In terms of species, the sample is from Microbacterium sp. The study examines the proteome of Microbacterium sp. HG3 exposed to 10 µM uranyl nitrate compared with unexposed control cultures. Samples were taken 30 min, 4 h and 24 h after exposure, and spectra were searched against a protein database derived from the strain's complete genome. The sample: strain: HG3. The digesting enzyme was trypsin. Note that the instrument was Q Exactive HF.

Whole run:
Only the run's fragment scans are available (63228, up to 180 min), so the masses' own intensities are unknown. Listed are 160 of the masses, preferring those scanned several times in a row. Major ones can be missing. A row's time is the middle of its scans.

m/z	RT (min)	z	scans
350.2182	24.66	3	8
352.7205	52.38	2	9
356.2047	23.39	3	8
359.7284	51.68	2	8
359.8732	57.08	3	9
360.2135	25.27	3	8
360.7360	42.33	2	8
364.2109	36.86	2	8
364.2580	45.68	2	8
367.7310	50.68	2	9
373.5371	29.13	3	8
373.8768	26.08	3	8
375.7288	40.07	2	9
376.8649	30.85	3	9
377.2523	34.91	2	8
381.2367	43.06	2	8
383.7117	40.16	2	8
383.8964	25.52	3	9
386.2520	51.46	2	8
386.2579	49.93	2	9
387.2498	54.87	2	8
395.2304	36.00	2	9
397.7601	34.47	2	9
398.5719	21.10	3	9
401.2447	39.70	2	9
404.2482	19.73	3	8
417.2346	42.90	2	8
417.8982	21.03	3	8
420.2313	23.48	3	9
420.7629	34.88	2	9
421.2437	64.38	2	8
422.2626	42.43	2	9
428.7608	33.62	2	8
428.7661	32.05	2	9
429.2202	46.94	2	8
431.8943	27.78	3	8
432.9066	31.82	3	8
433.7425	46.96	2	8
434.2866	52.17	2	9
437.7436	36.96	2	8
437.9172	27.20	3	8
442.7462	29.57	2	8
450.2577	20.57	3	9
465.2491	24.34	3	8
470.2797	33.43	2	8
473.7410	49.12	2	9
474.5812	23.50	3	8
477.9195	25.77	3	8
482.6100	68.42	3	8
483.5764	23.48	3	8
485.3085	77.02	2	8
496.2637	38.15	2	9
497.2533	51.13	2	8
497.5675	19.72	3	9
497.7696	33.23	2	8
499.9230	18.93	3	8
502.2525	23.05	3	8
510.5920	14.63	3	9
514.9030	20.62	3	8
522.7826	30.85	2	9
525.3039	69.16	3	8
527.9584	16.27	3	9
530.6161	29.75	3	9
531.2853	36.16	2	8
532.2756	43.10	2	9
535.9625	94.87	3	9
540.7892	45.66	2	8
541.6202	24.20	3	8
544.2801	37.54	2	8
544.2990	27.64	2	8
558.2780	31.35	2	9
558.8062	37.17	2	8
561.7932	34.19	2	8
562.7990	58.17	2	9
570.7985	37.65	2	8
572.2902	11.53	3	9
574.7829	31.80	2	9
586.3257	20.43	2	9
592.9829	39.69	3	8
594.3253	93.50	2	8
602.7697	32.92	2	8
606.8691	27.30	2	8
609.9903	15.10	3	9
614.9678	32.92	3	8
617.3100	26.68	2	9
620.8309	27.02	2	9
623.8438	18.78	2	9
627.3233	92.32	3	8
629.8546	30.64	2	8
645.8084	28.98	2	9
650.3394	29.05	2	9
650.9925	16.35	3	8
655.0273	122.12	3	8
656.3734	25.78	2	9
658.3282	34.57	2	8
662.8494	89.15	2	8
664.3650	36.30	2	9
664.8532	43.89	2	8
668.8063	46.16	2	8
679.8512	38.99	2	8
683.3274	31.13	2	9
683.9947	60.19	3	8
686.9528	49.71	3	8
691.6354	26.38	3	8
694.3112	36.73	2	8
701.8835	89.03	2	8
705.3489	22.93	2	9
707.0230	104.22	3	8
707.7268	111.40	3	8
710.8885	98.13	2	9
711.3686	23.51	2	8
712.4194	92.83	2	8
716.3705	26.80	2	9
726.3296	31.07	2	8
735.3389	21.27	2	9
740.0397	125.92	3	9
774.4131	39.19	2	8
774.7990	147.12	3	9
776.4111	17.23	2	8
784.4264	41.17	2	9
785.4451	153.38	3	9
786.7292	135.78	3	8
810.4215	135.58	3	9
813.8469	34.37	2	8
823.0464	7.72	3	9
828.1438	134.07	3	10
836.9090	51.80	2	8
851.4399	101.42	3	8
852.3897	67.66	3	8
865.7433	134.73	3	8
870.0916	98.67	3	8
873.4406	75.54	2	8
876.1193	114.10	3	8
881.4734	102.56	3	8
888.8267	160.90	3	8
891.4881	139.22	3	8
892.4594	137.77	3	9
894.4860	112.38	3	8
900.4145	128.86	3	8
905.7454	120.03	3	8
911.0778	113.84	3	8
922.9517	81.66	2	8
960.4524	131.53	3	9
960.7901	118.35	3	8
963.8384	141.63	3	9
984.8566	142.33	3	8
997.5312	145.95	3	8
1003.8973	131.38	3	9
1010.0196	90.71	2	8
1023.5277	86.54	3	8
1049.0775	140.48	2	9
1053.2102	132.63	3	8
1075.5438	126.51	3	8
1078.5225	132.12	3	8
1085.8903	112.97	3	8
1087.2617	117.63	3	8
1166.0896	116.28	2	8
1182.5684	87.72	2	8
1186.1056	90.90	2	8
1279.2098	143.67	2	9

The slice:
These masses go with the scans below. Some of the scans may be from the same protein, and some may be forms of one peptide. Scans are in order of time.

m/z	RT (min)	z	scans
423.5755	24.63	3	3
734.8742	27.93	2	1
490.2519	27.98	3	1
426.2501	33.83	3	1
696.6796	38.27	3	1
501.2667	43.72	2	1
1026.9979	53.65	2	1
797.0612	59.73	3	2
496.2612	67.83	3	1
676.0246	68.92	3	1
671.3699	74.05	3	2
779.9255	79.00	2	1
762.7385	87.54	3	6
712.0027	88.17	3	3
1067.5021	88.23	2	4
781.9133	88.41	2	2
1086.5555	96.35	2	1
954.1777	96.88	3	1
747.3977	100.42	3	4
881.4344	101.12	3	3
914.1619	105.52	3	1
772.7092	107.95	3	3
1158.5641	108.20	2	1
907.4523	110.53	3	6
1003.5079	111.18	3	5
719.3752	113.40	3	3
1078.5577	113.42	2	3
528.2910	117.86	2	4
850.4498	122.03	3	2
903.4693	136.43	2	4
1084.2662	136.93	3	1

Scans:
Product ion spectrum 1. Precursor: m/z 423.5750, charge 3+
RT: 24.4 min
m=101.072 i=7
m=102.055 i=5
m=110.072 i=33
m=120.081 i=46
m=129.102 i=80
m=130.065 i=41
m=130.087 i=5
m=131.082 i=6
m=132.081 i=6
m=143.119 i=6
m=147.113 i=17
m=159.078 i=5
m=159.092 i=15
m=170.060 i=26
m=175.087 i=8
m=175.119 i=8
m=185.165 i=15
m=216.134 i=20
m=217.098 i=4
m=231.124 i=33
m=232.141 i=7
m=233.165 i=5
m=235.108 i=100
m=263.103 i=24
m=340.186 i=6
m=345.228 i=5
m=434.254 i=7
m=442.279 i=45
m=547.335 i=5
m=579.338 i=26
Annotated peaks:
y1	175.12
y2	232.14
y3	345.23
y4	442.28
y5	579.34
b2	263.10
a2	235.11
int. SK	216.13
immonium H	110.07
immonium F	120.08
Potential peptides:
1) DFLVSKHPIGR: 99%

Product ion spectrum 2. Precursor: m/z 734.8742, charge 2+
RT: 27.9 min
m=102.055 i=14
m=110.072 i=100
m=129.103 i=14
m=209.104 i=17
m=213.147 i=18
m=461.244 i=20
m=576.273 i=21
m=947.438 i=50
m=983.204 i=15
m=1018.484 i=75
Annotated peaks:
y8	947.44
y9	1018.48
int. HA	209.10
immonium E	102.06
immonium H	110.07
Potential peptides:
1) LTVHALDDAETQR: 60%
2) another sequence or form: 40%

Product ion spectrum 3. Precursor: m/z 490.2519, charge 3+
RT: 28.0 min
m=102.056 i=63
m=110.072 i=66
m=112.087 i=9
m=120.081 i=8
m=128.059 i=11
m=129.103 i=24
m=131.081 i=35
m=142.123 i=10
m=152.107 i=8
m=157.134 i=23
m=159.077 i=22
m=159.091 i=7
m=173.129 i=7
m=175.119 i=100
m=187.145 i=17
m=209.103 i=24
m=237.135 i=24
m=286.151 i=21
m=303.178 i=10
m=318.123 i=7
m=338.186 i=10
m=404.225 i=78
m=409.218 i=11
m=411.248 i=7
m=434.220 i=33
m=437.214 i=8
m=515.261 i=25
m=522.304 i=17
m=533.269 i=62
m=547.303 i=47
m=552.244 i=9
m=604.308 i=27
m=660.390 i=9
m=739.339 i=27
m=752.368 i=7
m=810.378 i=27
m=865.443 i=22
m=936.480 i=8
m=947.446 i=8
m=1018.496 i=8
Annotated peaks:
y1	175.12
y2	303.18
y3	404.23
y4	533.27
y5	604.31
y8	947.45
b5	522.30
b8	865.44
b9	936.48
y2-NH3	286.15
y4-H2O	515.26
a2	187.15
int. HA	209.10
int. VH	237.14
int. TVH	338.19
int. TVHA	409.22
int. HALD	437.21
immonium E	102.06
immonium H	110.07
immonium R-NH3	112.09
Potential peptides:
1) LTVHALDDAETQR: 99%

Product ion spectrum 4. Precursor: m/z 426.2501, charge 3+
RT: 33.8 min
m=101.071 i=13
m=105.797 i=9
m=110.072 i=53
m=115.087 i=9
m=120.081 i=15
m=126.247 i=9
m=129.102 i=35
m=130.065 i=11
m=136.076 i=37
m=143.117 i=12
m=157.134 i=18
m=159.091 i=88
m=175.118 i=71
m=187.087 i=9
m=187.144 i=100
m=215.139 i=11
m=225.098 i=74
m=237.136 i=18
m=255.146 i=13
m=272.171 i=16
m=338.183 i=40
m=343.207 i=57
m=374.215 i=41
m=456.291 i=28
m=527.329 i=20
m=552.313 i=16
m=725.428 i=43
Annotated peaks:
y1	175.12
y2	272.17
y3	343.21
y4	456.29
y5	527.33
y7	725.43
b2	215.14
b5	552.31
y2-NH3	255.15
a2	187.14
int. SH	225.10
int. LSH	338.18
immonium H	110.07
Potential peptides:
1) TLSHLPTAIAPR: 99%

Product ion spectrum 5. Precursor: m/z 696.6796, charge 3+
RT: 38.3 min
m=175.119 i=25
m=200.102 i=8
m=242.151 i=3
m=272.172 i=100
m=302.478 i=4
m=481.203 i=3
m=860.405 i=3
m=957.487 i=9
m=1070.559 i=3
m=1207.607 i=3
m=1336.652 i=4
Annotated peaks:
y1	175.12
y2	272.17
b8	957.49
b9	1070.56
b10	1207.61
b11	1336.65
int. HDLD	481.20
Potential peptides:
1) IWEVTRGDIHEHDLDPR: 90%
Protein: Anthranilate phosphoribosyltransferase (trpD1, A0A4Y4B3H3, Microbacterium maritypicum)

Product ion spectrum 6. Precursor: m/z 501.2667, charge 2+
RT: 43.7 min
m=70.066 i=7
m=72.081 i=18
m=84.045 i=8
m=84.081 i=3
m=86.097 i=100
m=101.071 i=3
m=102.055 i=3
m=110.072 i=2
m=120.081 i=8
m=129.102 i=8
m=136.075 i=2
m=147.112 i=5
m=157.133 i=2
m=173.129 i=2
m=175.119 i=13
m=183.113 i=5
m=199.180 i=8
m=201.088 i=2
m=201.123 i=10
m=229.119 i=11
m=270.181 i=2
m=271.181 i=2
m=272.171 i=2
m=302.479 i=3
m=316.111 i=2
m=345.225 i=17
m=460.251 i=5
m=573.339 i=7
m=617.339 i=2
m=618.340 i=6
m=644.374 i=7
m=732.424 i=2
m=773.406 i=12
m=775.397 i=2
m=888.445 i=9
Annotated peaks:
y1	175.12
y3	345.23
y4	460.25
y5	573.34
y6	644.37
y8	888.45
b2	229.12
a2	201.12
int. EA	201.09
immonium E-H2O	84.05
immonium L/I	86.10
immonium E	102.06
Potential peptides:
1) IDEALDGLR: 99%

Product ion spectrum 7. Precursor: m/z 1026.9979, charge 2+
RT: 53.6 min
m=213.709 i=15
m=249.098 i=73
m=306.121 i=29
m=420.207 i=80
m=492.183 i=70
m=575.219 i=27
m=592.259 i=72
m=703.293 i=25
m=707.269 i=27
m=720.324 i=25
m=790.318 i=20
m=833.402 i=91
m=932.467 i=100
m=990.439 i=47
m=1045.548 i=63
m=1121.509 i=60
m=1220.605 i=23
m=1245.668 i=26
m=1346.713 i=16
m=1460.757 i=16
Annotated peaks:
y4	420.21
y6	592.26
y7	720.32
y8	833.40
y9	932.47
y10	1045.55
y12	1245.67
y13	1346.71
y14	1460.76
b2	249.10
b3	306.12
b5	492.18
b7	707.27
b11	1121.51
b12	1220.61
y7-NH3	703.29
b6-H2O	575.22
b8-H2O	790.32
b10-H2O	990.44
Potential peptides:
1) (-17.03)-QHGGETNTSLIVLQGDGSEK: 99%
Protein: Amino acid ABC transporter permease (PWF71_05925, A0AAJ5VDF5, Microbacterium maritypicum)

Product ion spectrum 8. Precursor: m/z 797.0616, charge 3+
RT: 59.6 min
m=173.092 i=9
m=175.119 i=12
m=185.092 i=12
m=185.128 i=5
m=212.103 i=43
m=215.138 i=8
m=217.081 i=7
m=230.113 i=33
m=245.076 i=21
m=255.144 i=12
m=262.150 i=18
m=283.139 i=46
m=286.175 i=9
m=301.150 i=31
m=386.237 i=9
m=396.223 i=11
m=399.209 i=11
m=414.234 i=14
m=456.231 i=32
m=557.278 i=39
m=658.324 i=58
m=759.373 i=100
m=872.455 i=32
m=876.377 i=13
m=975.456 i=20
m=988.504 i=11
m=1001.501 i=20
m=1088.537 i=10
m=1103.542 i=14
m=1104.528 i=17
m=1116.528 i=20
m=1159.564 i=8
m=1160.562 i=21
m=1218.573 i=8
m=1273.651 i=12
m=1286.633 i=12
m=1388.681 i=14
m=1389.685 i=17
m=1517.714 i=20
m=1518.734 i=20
Annotated peaks:
y1	175.12
y2	262.15
y3	399.21
y4	456.23
y5	557.28
y6	658.32
y7	759.37
y8	872.46
y9	1001.50
y10	1116.53
y12	1286.63
b3	230.11
b4	301.15
b5	414.23
b11	1103.54
b12	1160.56
b13	1273.65
b14	1388.68
b15	1517.71
b3-H2O	212.10
b4-H2O	283.14
b5-H2O	396.22
a5	386.24
int. AT	173.09
int. AL	185.13
int. LT	215.14
int. DE-CO	217.08
int. DE	245.08
int. TAL	286.18
b14 isotope	1389.69
Potential peptides:
1) GATALVFRGDDGLDELTTTGHSR: 99%
Protein: Anthranilate phosphoribosyltransferase (trpD1, A0A4Y4B3H3, Microbacterium maritypicum)

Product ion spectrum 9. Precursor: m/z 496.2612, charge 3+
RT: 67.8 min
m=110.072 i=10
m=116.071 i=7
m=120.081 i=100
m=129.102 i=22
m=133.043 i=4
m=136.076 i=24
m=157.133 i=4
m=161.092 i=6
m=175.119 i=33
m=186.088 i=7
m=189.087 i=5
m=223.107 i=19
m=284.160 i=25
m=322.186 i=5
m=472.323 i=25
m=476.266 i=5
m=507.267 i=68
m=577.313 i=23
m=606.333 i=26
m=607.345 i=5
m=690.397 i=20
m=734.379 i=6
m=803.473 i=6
Annotated peaks:
y1	175.12
y2	322.19
y4	507.27
y5	606.33
b6	734.38
int. GQ	186.09
immonium F	120.08
Potential peptides:
1) TKFVEEFVGQFR: 90%

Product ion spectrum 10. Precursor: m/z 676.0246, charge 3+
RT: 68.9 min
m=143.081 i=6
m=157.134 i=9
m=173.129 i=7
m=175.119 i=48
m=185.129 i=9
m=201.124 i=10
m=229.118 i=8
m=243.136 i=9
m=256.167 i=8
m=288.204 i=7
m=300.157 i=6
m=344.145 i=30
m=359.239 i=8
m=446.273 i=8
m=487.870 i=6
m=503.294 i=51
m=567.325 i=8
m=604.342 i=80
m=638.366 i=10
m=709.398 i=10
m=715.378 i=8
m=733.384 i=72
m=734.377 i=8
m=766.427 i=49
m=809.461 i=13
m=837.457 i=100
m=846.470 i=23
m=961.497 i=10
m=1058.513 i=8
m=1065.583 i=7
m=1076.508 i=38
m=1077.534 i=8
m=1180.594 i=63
Annotated peaks:
y1	175.12
y2	288.20
y3	359.24
y4	446.27
y5	503.29
y6	604.34
y7	733.38
y8	846.47
y9	961.50
b5	567.33
b6	638.37
b7	709.40
b8	766.43
b9	837.46
b11	1065.58
b12	1180.59
y7-H2O	715.38
y10-H2O	1058.51
a9	809.46
int. AA	143.08
int. LA-CO	157.13
int. LA	185.13
int. LD-CO	201.12
int. LD	229.12
int. LE	243.14
int. ALD	300.16
int. LDD	344.15
Potential peptides:
1) RPLAEAAGALDDLETGSALR: 99%

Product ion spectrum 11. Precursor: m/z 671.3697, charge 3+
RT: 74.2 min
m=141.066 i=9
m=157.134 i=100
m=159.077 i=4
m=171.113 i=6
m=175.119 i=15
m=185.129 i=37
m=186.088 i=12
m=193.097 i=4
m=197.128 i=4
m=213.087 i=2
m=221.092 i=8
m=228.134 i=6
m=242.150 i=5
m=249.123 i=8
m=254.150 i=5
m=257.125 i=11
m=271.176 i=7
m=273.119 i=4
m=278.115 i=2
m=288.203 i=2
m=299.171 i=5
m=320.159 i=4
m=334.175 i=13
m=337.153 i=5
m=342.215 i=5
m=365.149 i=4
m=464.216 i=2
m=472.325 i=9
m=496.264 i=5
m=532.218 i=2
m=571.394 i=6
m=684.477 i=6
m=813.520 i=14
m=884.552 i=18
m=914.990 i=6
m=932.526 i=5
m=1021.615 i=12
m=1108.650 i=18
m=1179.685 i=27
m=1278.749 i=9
Annotated peaks:
y1	175.12
y2	288.20
y4	472.33
y5	571.39
y6	684.48
y7	813.52
y8	884.55
y9	1021.62
y10	1108.65
y11	1179.69
y12	1278.75
b2	185.13
b3	242.15
b4	299.17
y2-NH3	271.18
a2	157.13
int. AS-H2O	141.07
int. AS	159.08
int. LG	171.11
int. GGA	186.09
int. GY-CO	193.10
int. GY	221.09
int. LGG	228.13
int. GGAS	273.12
int. GGY	278.12
int. GYV	320.16
int. YVA	334.18
Potential peptides:
1) ALGGASGGYVASHAEIVALLR: 99%
Protein: 2-amino-3-ketobutyrate coenzyme A ligase (kbl, A0AAD3X5W5, Microbacterium maritypicum)

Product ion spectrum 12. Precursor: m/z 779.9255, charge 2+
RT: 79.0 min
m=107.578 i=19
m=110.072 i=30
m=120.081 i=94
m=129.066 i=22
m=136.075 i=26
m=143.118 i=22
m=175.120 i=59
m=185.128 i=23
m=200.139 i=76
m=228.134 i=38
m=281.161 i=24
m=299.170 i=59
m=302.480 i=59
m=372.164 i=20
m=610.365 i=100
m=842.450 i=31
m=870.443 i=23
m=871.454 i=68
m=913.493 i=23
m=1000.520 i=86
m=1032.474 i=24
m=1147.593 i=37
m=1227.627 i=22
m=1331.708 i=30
Annotated peaks:
y1	175.12
y5	610.37
y7	842.45
y8	913.49
y9	1000.52
y10	1147.59
y12	1331.71
b2	228.13
b3	299.17
b3-H2O	281.16
a2	200.14
int. AL	185.13
immonium F	120.08
Potential peptides:
1) QVALFSATMPPQIR: 99%
Protein: ATP-dependent RNA helicase DeaD (deaD, A0AAD4A0C5, Microbacterium maritypicum)

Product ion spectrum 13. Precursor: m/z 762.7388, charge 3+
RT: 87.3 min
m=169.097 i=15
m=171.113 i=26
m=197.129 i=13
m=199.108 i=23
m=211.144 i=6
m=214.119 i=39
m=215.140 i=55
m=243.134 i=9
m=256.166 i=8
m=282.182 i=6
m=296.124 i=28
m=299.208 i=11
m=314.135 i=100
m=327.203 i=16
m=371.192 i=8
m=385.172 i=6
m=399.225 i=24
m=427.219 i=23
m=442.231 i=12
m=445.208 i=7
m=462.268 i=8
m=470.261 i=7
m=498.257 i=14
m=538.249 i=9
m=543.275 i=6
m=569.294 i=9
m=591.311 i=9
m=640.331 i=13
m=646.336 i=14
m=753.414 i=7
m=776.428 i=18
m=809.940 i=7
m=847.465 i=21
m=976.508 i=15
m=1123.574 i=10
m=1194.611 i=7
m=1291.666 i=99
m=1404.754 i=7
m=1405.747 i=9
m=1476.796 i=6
Annotated peaks:
y4	462.27
y5	591.31
y7	776.43
y8	847.47
y9	976.51
y10	1123.57
y11	1194.61
y12	1291.67
y12 2+	646.34
y13	1404.75
b2	243.13
b5-H2O	538.25
a2	215.14
int. AAA	214.12
int. IAA	256.17
int. ALP	282.18
int. PTD-H2O	296.12
int. PTD	314.14
int. IAAA	327.20
int. DIAA	371.19
int. LPTD	427.22
int. PAFE	445.21
int. PTDIA	498.26
int. PTDIAA	569.29
y13 isotope	1405.75
Potential peptides:
1) ELPTDIAAALPAFEAGKEVSTR: 90%

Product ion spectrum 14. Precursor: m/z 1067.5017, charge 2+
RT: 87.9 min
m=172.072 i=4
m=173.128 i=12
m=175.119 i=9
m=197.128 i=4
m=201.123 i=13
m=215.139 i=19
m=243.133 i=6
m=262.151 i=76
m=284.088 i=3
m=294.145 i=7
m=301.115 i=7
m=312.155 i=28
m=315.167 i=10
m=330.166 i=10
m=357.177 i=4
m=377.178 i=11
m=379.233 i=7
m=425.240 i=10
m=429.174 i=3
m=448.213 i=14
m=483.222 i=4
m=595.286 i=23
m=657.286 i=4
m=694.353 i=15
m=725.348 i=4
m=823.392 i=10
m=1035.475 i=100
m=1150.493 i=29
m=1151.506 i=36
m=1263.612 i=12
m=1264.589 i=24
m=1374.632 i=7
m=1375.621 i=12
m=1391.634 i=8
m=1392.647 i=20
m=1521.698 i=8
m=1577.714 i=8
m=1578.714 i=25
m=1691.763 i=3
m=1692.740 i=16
Annotated peaks:
y1	175.12
y2	262.15
y3	377.18
y4	448.21
y5	595.29
y6	694.35
y7	823.39
y9	1035.48
y10	1150.49
y12	1391.63
y14	1577.71
y15	1691.76
b2	243.13
b3	330.17
y12-NH3	1374.63
b3-H2O	312.16
b4-H2O	425.24
b7-H2O	725.35
b14-H2O	1521.70
a2	215.14
int. NG	172.07
int. IS-CO	173.13
int. IS	201.12
int. NGE	301.12
int. SLN	315.17
int. QLD	357.18
int. NGEQ	429.17
y10 isotope	1151.51
Potential peptides:
1) EISLNGEQLDPDEVFADSR: 99%

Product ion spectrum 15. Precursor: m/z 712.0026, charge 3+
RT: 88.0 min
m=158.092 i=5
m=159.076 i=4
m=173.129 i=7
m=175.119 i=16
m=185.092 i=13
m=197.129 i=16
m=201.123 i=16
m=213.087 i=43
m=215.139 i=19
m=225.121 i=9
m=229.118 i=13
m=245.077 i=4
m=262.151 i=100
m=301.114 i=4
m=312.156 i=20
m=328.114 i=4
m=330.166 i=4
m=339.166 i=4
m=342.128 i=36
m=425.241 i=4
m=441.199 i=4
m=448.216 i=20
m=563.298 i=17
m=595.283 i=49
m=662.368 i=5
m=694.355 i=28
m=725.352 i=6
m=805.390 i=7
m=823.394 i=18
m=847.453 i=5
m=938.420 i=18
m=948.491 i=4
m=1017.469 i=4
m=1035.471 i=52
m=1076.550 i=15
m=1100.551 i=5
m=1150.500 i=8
The same neutral mass as scan 14, at another charge and at about the same time. The peaks in common include that scan's y1, y2, y4, y5, y6, y7, y9 and y10.
Annotated peaks:
y1	175.12
y2	262.15
y4	448.22
y5	595.28
y6	694.36
y7	823.39
y8	938.42
y9	1035.47
y10	1150.50
b3	330.17
y1-NH3	158.09
y6-NH3 2+	339.17
y7-H2O	805.39
y9-H2O	1017.47
b2-H2O	225.12
b3-H2O	312.16
b4-H2O	425.24
b7-H2O	725.35
a2	215.14
int. IS-CO	173.13
int. DP-CO	185.09
int. IS	201.12
int. DP	213.09
int. LD	229.12
int. DE	245.08
int. NGE	301.11
int. DPD	328.11
int. PDE	342.13
int. LDPD	441.20
Potential peptides:
1) EISLNGEQLDPDEVFADSR: 99%

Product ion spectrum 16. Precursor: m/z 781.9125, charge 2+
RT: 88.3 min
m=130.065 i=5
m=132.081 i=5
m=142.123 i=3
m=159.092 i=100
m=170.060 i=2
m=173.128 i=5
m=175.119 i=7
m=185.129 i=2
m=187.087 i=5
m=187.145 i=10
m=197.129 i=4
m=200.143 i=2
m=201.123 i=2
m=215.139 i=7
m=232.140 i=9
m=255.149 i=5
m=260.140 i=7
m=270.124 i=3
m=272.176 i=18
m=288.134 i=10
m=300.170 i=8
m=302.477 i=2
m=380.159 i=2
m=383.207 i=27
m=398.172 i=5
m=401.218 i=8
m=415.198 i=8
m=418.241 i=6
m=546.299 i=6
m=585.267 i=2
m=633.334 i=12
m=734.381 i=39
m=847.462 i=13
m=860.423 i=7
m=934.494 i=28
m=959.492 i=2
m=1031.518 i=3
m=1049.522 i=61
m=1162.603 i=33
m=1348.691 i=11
Annotated peaks:
y1	175.12
y2	232.14
y4	418.24
y5	546.30
y6	633.33
y7	734.38
y8	847.46
y9	934.49
y10	1049.52
y11	1162.60
y12	1348.69
b2	215.14
b3	401.22
y10-H2O	1031.52
b2-H2O	197.13
b3-H2O	383.21
a2	187.15
int. SI-CO	173.13
int. SI	201.12
int. TW-CO	260.14
int. TW-H2O	270.12
int. WL-CO	272.18
int. TW	288.13
int. WL	300.17
int. WLD	415.20
immonium W	159.09
Potential peptides:
1) LTWLDSITSQSVGR: 99%

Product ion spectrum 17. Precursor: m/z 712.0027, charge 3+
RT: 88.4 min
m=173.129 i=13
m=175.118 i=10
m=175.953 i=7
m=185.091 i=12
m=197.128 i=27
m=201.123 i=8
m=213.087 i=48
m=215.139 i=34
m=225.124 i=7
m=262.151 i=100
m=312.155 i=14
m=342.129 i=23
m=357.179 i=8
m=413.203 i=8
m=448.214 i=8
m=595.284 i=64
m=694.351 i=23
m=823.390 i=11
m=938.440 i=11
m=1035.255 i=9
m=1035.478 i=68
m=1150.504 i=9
The same precursor as scan 15 and at about the same time. Shared peaks include scan 15's y1, y2, y4, y5, y6, y7, y9 and y10.
Annotated peaks:
y1	175.12
y2	262.15
y4	448.21
y5	595.28
y6	694.35
y7	823.39
y9	1035.48
y10	1150.50
b2-H2O	225.12
b3-H2O	312.16
a2	215.14
int. IS-CO	173.13
int. DP-CO	185.09
int. IS	201.12
int. DP	213.09
int. PDE	342.13
int. QLD	357.18
Potential peptides:
1) EISLNGEQLDPDEVFADSR: 99%

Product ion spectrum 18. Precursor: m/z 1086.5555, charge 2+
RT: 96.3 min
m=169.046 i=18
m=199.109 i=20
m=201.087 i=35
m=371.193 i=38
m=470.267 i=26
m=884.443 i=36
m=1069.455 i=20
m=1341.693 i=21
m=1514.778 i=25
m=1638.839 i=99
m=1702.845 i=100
Annotated peaks:
y8	884.44
y15	1702.85
b2	201.09
b4	371.19
b5	470.27
y15-CH4SO	1638.84
int. PT	199.11
Potential peptides:
1) AELGVPTVFNM(+15.99)LGPLC(+57.02)NPAR: 60%
2) another sequence or form: 40%
Protein: Anthranilate phosphoribosyltransferase (trpD1, A0A4Y4B3H3, Microbacterium maritypicum), if the peptide is right

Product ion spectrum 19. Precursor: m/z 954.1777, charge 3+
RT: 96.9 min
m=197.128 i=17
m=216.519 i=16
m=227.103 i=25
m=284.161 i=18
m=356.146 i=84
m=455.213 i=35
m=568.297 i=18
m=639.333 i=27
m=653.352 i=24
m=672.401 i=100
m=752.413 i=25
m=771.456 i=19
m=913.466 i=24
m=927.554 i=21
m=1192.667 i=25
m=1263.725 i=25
Annotated peaks:
y6	672.40
y9	927.55
y11	1192.67
y12	1263.73
b2	197.13
b4	455.21
b5	568.30
b6	639.33
b7	752.41
int. PE	227.10
int. PEE	356.15
int. PEEIAL	653.35
Potential peptides:
1) VPEEIALIGFDDVAQAHQGVVPLTSVR: 90%

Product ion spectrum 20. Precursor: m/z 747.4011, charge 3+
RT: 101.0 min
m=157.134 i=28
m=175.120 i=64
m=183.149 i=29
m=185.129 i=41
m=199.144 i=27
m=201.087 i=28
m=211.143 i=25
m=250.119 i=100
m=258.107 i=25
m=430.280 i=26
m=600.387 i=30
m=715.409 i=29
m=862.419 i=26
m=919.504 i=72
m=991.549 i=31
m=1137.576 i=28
Annotated peaks:
y1	175.12
y4	430.28
y6	600.39
y7	715.41
y9	919.50
b2	201.09
b3	258.11
b11	1137.58
int. IA-CO	157.13
int. IA	185.13
Potential peptides:
1) AEGVEAPRDVLIAGFDGILAAR: 90%

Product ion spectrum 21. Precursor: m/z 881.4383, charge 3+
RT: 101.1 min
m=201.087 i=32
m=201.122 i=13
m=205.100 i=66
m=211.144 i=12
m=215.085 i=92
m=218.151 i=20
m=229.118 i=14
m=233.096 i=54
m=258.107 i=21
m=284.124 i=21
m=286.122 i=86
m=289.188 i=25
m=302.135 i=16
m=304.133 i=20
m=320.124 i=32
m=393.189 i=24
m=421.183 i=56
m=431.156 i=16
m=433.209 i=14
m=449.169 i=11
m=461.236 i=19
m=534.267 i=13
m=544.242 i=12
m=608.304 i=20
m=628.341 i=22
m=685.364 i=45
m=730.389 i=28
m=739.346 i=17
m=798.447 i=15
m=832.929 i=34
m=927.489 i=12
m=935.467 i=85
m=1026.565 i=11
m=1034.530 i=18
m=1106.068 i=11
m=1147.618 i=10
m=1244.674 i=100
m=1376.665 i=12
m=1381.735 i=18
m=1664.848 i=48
Annotated peaks:
y2	218.15
y3	289.19
y5	461.24
y6	608.30
y7	739.35
y9	935.47
y10	1034.53
y11	1147.62
y12	1244.67
y13	1381.74
y16	1664.85
y16 2+	832.93
b2	233.10
b3	304.13
y2-NH3	201.12
b2-H2O	215.09
b3-H2O	286.12
a2	205.10
int. AE	201.09
int. LP	211.14
int. DL	229.12
int. AEG	258.11
int. PGE	284.12
int. TAE	302.14
int. GFD	320.12
int. PGEH	421.18
int. GFDL	433.21
int. EGFD	449.17
Potential peptides:
1) MTAEGFDLLPGEHPIVPVMFGDAAK: 99%
Protein: 2-amino-3-ketobutyrate coenzyme A ligase (kbl, A0AAD3X5W5, Microbacterium maritypicum)

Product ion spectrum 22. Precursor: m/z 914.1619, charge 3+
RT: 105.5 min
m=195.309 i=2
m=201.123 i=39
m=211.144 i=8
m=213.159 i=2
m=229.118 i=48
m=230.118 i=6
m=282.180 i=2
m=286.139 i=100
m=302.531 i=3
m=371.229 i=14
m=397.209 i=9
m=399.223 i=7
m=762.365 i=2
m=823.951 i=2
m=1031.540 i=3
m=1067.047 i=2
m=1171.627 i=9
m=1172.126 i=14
Annotated peaks:
y15 2+	823.95
y22 2+	1171.63
b2	229.12
b3	286.14
b4	399.22
a2	201.12
a4	371.23
int. IP	211.14
int. VL	213.16
int. PIA	282.18
int. PIAD	397.21
y22 2+ isotope	1172.13
Potential peptides:
1) DLGIPIADLADLIGGSPQHNAEVLRR: 60%
2) another sequence or form: 40%
Protein: Anthranilate phosphoribosyltransferase (trpD1, A0A4Y4B3H3, Microbacterium maritypicum), if the peptide is right

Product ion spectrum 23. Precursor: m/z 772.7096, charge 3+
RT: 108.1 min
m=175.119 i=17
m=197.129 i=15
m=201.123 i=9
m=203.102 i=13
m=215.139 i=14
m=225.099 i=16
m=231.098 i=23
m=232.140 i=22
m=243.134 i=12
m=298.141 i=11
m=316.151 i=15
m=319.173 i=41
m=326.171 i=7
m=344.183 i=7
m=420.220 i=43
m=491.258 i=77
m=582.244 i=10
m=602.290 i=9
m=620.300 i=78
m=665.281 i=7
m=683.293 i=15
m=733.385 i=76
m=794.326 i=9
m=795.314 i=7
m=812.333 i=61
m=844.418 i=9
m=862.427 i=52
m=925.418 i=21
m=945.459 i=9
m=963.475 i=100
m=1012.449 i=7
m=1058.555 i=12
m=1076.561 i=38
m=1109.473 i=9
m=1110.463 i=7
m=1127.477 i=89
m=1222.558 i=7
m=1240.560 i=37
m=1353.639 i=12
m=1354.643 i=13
Annotated peaks:
y1	175.12
y2	232.14
y3	319.17
y4	420.22
y5	491.26
y6	620.30
y7	733.39
y8	862.43
y9	963.48
y10	1076.56
b2	225.10
b5	582.24
b6	683.29
b7	812.33
b8	925.42
b9	1012.45
b10	1127.48
b11	1240.56
b12	1353.64
y6-H2O	602.29
y8-H2O	844.42
y9-H2O	945.46
y10-H2O	1058.56
b6-H2O	665.28
b7-H2O	794.33
b7-NH3	795.31
b10-H2O	1109.47
b11-H2O	1222.56
int. LT-H2O	197.13
int. LS	201.12
int. TE-CO	203.10
int. LT	215.14
int. TE	231.10
int. EL	243.13
int. LSD-H2O	298.14
int. LSD	316.15
int. TEL-H2O	326.17
int. TEL	344.18
b12 isotope	1354.64
Potential peptides:
1) HSWGNTELSDLLTELEATSGR: 99%

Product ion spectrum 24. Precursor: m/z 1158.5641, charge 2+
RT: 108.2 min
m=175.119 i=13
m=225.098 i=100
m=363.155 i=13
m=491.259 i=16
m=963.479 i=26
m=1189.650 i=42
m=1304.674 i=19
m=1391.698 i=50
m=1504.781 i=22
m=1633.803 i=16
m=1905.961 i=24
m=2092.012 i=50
The same neutral mass as scan 23, at another charge and at about the same time. Shared peaks include that scan's b2, y1, y5 and y9.
Annotated peaks:
y1	175.12
y5	491.26
y9	963.48
y11	1189.65
y12	1304.67
y13	1391.70
y14	1504.78
y15	1633.80
y18	1905.96
y19	2092.01
b2	225.10
Potential peptides:
1) HSWGNTELSDLLTELEATSGR: 95%

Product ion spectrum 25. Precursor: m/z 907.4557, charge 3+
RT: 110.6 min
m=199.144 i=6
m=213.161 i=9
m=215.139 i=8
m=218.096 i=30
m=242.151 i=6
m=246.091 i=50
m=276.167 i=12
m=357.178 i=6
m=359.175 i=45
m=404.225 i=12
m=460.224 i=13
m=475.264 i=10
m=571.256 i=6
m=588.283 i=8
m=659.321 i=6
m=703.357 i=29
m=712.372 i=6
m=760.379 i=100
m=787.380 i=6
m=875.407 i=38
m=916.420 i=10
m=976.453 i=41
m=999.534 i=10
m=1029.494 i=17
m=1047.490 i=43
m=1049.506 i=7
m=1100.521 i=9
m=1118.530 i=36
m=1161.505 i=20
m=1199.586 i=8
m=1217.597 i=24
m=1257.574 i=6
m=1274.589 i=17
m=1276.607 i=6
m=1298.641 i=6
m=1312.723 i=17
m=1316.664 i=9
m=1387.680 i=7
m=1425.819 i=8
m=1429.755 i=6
Annotated peaks: -
Potential peptides: unassigned
Seems to contain ions of: NMITGAAQM(+15.99)DGAILVVAATDGPMAQTR (3+), giving b2 246.09, y2 276.17, b3 359.18, y3 404.23, b4 460.22, y4 475.26, b6 588.28, b7 659.32, y6 703.36, y7 760.38, b8 787.38, y8 875.41, y9 976.45, y10 1047.49, y11 1118.53, y12 1217.60, y13 1316.66, y14 1429.76

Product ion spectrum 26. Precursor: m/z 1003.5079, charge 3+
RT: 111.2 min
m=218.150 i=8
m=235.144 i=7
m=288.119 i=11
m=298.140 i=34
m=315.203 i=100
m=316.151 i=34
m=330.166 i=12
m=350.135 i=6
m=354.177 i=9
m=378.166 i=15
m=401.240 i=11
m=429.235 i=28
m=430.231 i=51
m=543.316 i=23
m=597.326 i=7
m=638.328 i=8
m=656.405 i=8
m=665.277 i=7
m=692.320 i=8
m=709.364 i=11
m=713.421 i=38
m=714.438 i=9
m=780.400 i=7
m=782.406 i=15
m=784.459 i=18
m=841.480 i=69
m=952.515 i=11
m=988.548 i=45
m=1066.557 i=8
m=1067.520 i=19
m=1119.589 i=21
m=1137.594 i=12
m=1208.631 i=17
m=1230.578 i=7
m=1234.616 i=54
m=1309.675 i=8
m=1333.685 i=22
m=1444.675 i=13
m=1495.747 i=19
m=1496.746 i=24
Annotated peaks:
b10	952.52
b12	1137.59
b13	1208.63
b16	1495.75
b12-H2O	1119.59
b16 isotope	1496.75
Potential peptides:
1) VGEPTGAARLANAMVGALGGDGGALTPGEAATR: 60%
2) another sequence or form: 40%

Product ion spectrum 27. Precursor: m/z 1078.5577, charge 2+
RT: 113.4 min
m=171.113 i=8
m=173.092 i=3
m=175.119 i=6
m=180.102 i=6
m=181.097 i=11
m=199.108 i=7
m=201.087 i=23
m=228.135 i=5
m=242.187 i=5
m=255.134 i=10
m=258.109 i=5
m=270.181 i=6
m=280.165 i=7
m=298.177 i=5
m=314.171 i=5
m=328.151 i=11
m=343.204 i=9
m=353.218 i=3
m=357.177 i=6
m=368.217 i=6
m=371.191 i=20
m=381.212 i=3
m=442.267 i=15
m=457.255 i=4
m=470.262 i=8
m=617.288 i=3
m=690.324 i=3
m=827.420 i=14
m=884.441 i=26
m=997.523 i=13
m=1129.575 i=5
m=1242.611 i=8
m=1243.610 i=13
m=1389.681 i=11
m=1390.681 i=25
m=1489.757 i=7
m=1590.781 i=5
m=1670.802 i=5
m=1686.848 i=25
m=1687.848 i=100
Annotated peaks:
y1	175.12
y4	457.26
y5	617.29
y7	827.42
y8	884.44
y9	997.52
y11	1242.61
y12	1389.68
y15	1686.85
b2	201.09
b3	314.17
b4	371.19
b5	470.26
a2	173.09
a5	442.27
int. LGV	270.18
int. VPT-H2O	280.17
int. VPT	298.18
int. PTVFNM	690.32
Potential peptides:
1) AELGVPTVFNMLGPLC(+57.02)NPAR: 99%
Protein: Anthranilate phosphoribosyltransferase (trpD1, A0A4Y4B3H3, Microbacterium maritypicum)

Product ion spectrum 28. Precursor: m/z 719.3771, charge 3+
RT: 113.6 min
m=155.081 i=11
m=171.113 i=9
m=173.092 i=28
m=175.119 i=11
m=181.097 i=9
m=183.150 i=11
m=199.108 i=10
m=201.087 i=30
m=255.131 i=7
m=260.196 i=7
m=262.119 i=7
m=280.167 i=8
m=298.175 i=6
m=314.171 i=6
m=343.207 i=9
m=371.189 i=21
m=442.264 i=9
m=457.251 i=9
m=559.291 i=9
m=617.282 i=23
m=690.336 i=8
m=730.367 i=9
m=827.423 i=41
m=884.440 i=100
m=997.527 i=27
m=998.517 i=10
Same neutral mass as scan 27, at another charge and at about the same time. Recurring here: scan 27's b3, b4, y1, y4, y5, y7, y8 and y9.
Annotated peaks:
y1	175.12
y3	343.21
y4	457.25
y5	617.28
y6	730.37
y7	827.42
y8	884.44
y9	997.53
b2	201.09
b3	314.17
b4	371.19
a2	173.09
int. GP	155.08
int. LG	171.11
int. PT-H2O	181.10
int. PT	199.11
int. FN	262.12
int. VPT-H2O	280.17
int. VPT	298.18
int. PTVFN	559.29
Potential peptides:
1) AELGVPTVFNMLGPLC(+57.02)NPAR: 90%
Protein: Anthranilate phosphoribosyltransferase (trpD1, A0A4Y4B3H3, Microbacterium maritypicum)

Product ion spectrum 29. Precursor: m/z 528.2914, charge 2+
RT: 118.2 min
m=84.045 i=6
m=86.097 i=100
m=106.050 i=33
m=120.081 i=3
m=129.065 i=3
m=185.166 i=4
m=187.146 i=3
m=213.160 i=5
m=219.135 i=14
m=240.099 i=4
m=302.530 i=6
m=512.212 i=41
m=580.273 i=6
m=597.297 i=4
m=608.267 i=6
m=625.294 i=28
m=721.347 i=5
Annotated peaks:
y1	106.05
y2	219.14
b2	240.10
b5	512.21
b6	625.29
b6-NH3	608.27
a1	84.05
a6	597.30
int. LV-CO	185.17
int. LV	213.16
immonium L/I	86.10
Potential peptides:
1) (-17.03)-QQTNGLLVLS: 99%

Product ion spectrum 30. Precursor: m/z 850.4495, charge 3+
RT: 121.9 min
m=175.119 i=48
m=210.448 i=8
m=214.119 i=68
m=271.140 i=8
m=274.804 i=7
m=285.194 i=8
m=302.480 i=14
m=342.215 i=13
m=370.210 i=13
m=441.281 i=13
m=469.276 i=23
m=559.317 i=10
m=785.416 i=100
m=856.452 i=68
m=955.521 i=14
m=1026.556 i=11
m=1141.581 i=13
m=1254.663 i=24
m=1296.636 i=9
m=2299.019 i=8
Annotated peaks:
y1	175.12
y5	559.32
y7	785.42
y8	856.45
y9	955.52
y10	1026.56
y11	1141.58
y12	1254.66
b3	214.12
b5	370.21
b6	469.28
a5	342.22
a6	441.28
Potential peptides:
1) GGVVGVVSGGFHEILDAVAPELGVDR: 90%

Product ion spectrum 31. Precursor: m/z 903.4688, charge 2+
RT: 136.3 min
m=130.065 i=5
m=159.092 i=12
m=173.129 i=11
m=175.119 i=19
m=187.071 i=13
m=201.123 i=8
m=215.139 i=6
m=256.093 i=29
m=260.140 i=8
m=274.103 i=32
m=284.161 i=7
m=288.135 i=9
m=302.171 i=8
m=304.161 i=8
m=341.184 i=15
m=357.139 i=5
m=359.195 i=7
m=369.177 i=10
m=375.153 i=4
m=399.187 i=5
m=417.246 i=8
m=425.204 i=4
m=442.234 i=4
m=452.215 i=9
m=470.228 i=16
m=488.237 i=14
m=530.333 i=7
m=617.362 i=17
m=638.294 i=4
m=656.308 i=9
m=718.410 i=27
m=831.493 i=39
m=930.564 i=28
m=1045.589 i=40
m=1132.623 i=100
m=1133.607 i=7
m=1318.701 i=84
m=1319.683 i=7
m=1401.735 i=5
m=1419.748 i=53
Annotated peaks:
y1	175.12
y2	304.16
y3	417.25
y4	530.33
y5	617.36
y6	718.41
y7	831.49
y8	930.56
y9	1045.59
y10	1132.62
y11	1318.70
y12	1419.75
b2	187.07
b3	274.10
b5	488.24
y12-H2O	1401.74
b3-H2O	256.09
b4-H2O	369.18
b5-H2O	470.23
b6-H2O	656.31
int. SL-CO	173.13
int. SL	201.12
int. LT	215.14
int. TW-CO	260.14
int. SLT-H2O	284.16
int. TW	288.14
int. SLT	302.17
immonium W	159.09
Potential peptides:
1) ADSLTWSDVLTSLLER: 99%
Protein: Anthranilate phosphoribosyltransferase (trpD1, A0A4Y4B3H3, Microbacterium maritypicum)

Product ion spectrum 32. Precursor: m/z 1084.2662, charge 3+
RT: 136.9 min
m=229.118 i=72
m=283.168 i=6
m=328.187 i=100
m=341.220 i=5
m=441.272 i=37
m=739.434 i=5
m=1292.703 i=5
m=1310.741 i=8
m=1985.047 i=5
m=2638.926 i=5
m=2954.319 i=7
Annotated peaks:
b2	229.12
b3	328.19
b4	441.27
b7	739.43
int. LLN	341.22
Potential peptides:
1) DIVLLNAAAGIVAFELSQDATQVQRPILER: 60%
2) another sequence or form: 40%
Protein: a variant or close relative of Anthranilate phosphoribosyltransferase (trpD1, A0A4Y4B3H3, Microbacterium maritypicum), if the peptide is right

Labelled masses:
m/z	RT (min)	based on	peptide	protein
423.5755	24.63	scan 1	DFLVSKHPIGR	-
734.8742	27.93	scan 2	LTVHALDDAETQR (uncertain)	-
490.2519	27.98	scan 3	LTVHALDDAETQR	-
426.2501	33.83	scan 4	TLSHLPTAIAPR	-
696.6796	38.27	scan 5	IWEVTRGDIHEHDLDPR	trpD1
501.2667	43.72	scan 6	IDEALDGLR	-
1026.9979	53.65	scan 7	(-17.03)-QHGGETNTSLIVLQGDGSEK	Amino acid ABC transporter permease (A0AAJ5VDF5)
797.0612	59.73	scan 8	GATALVFRGDDGLDELTTTGHSR	trpD1
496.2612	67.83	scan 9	TKFVEEFVGQFR	-
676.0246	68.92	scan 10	RPLAEAAGALDDLETGSALR	-
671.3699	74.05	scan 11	ALGGASGGYVASHAEIVALLR	kbl
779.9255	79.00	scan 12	QVALFSATMPPQIR	deaD
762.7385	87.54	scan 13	ELPTDIAAALPAFEAGKEVSTR	-
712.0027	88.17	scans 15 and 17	EISLNGEQLDPDEVFADSR	-
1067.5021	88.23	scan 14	EISLNGEQLDPDEVFADSR	-
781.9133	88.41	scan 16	LTWLDSITSQSVGR	-
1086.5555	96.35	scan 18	AELGVPTVFNM(+15.99)LGPLC(+57.02)NPAR (uncertain)	trpD1, if the peptide is right
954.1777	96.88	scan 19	VPEEIALIGFDDVAQAHQGVVPLTSVR	-
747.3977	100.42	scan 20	AEGVEAPRDVLIAGFDGILAAR	-
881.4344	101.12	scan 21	MTAEGFDLLPGEHPIVPVMFGDAAK	kbl
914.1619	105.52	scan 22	DLGIPIADLADLIGGSPQHNAEVLRR (uncertain)	trpD1, if the peptide is right
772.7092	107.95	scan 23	HSWGNTELSDLLTELEATSGR	-
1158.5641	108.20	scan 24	HSWGNTELSDLLTELEATSGR	-
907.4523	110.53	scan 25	not assigned	-
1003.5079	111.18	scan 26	VGEPTGAARLANAMVGALGGDGGALTPGEAATR (uncertain)	-
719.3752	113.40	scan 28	AELGVPTVFNMLGPLC(+57.02)NPAR	trpD1
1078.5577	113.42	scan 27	AELGVPTVFNMLGPLC(+57.02)NPAR	trpD1
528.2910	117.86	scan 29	(-17.03)-QQTNGLLVLS	-
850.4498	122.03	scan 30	GGVVGVVSGGFHEILDAVAPELGVDR	-
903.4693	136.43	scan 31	ADSLTWSDVLTSLLER	trpD1
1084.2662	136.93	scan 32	DIVLLNAAAGIVAFELSQDATQVQRPILER (uncertain)	a variant or close relative of trpD1, if the peptide is right

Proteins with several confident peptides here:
- Scans 5, 8, 27, 28 and 31: 4 peptides of Anthranilate phosphoribosyltransferase (trpD1, A0A4Y4B3H3, Microbacterium maritypicum). These scans cover residues 2-17, 171-190 and 215-254 of its 356 residues. Scans 18, 22 and 32 may belong here too.
- Scans 11 and 21: 2 peptides of 2-amino-3-ketobutyrate coenzyme A ligase (kbl, A0AAD3X5W5, Microbacterium maritypicum). These scans cover residues 242-262 and 310-334 of its 392 residues.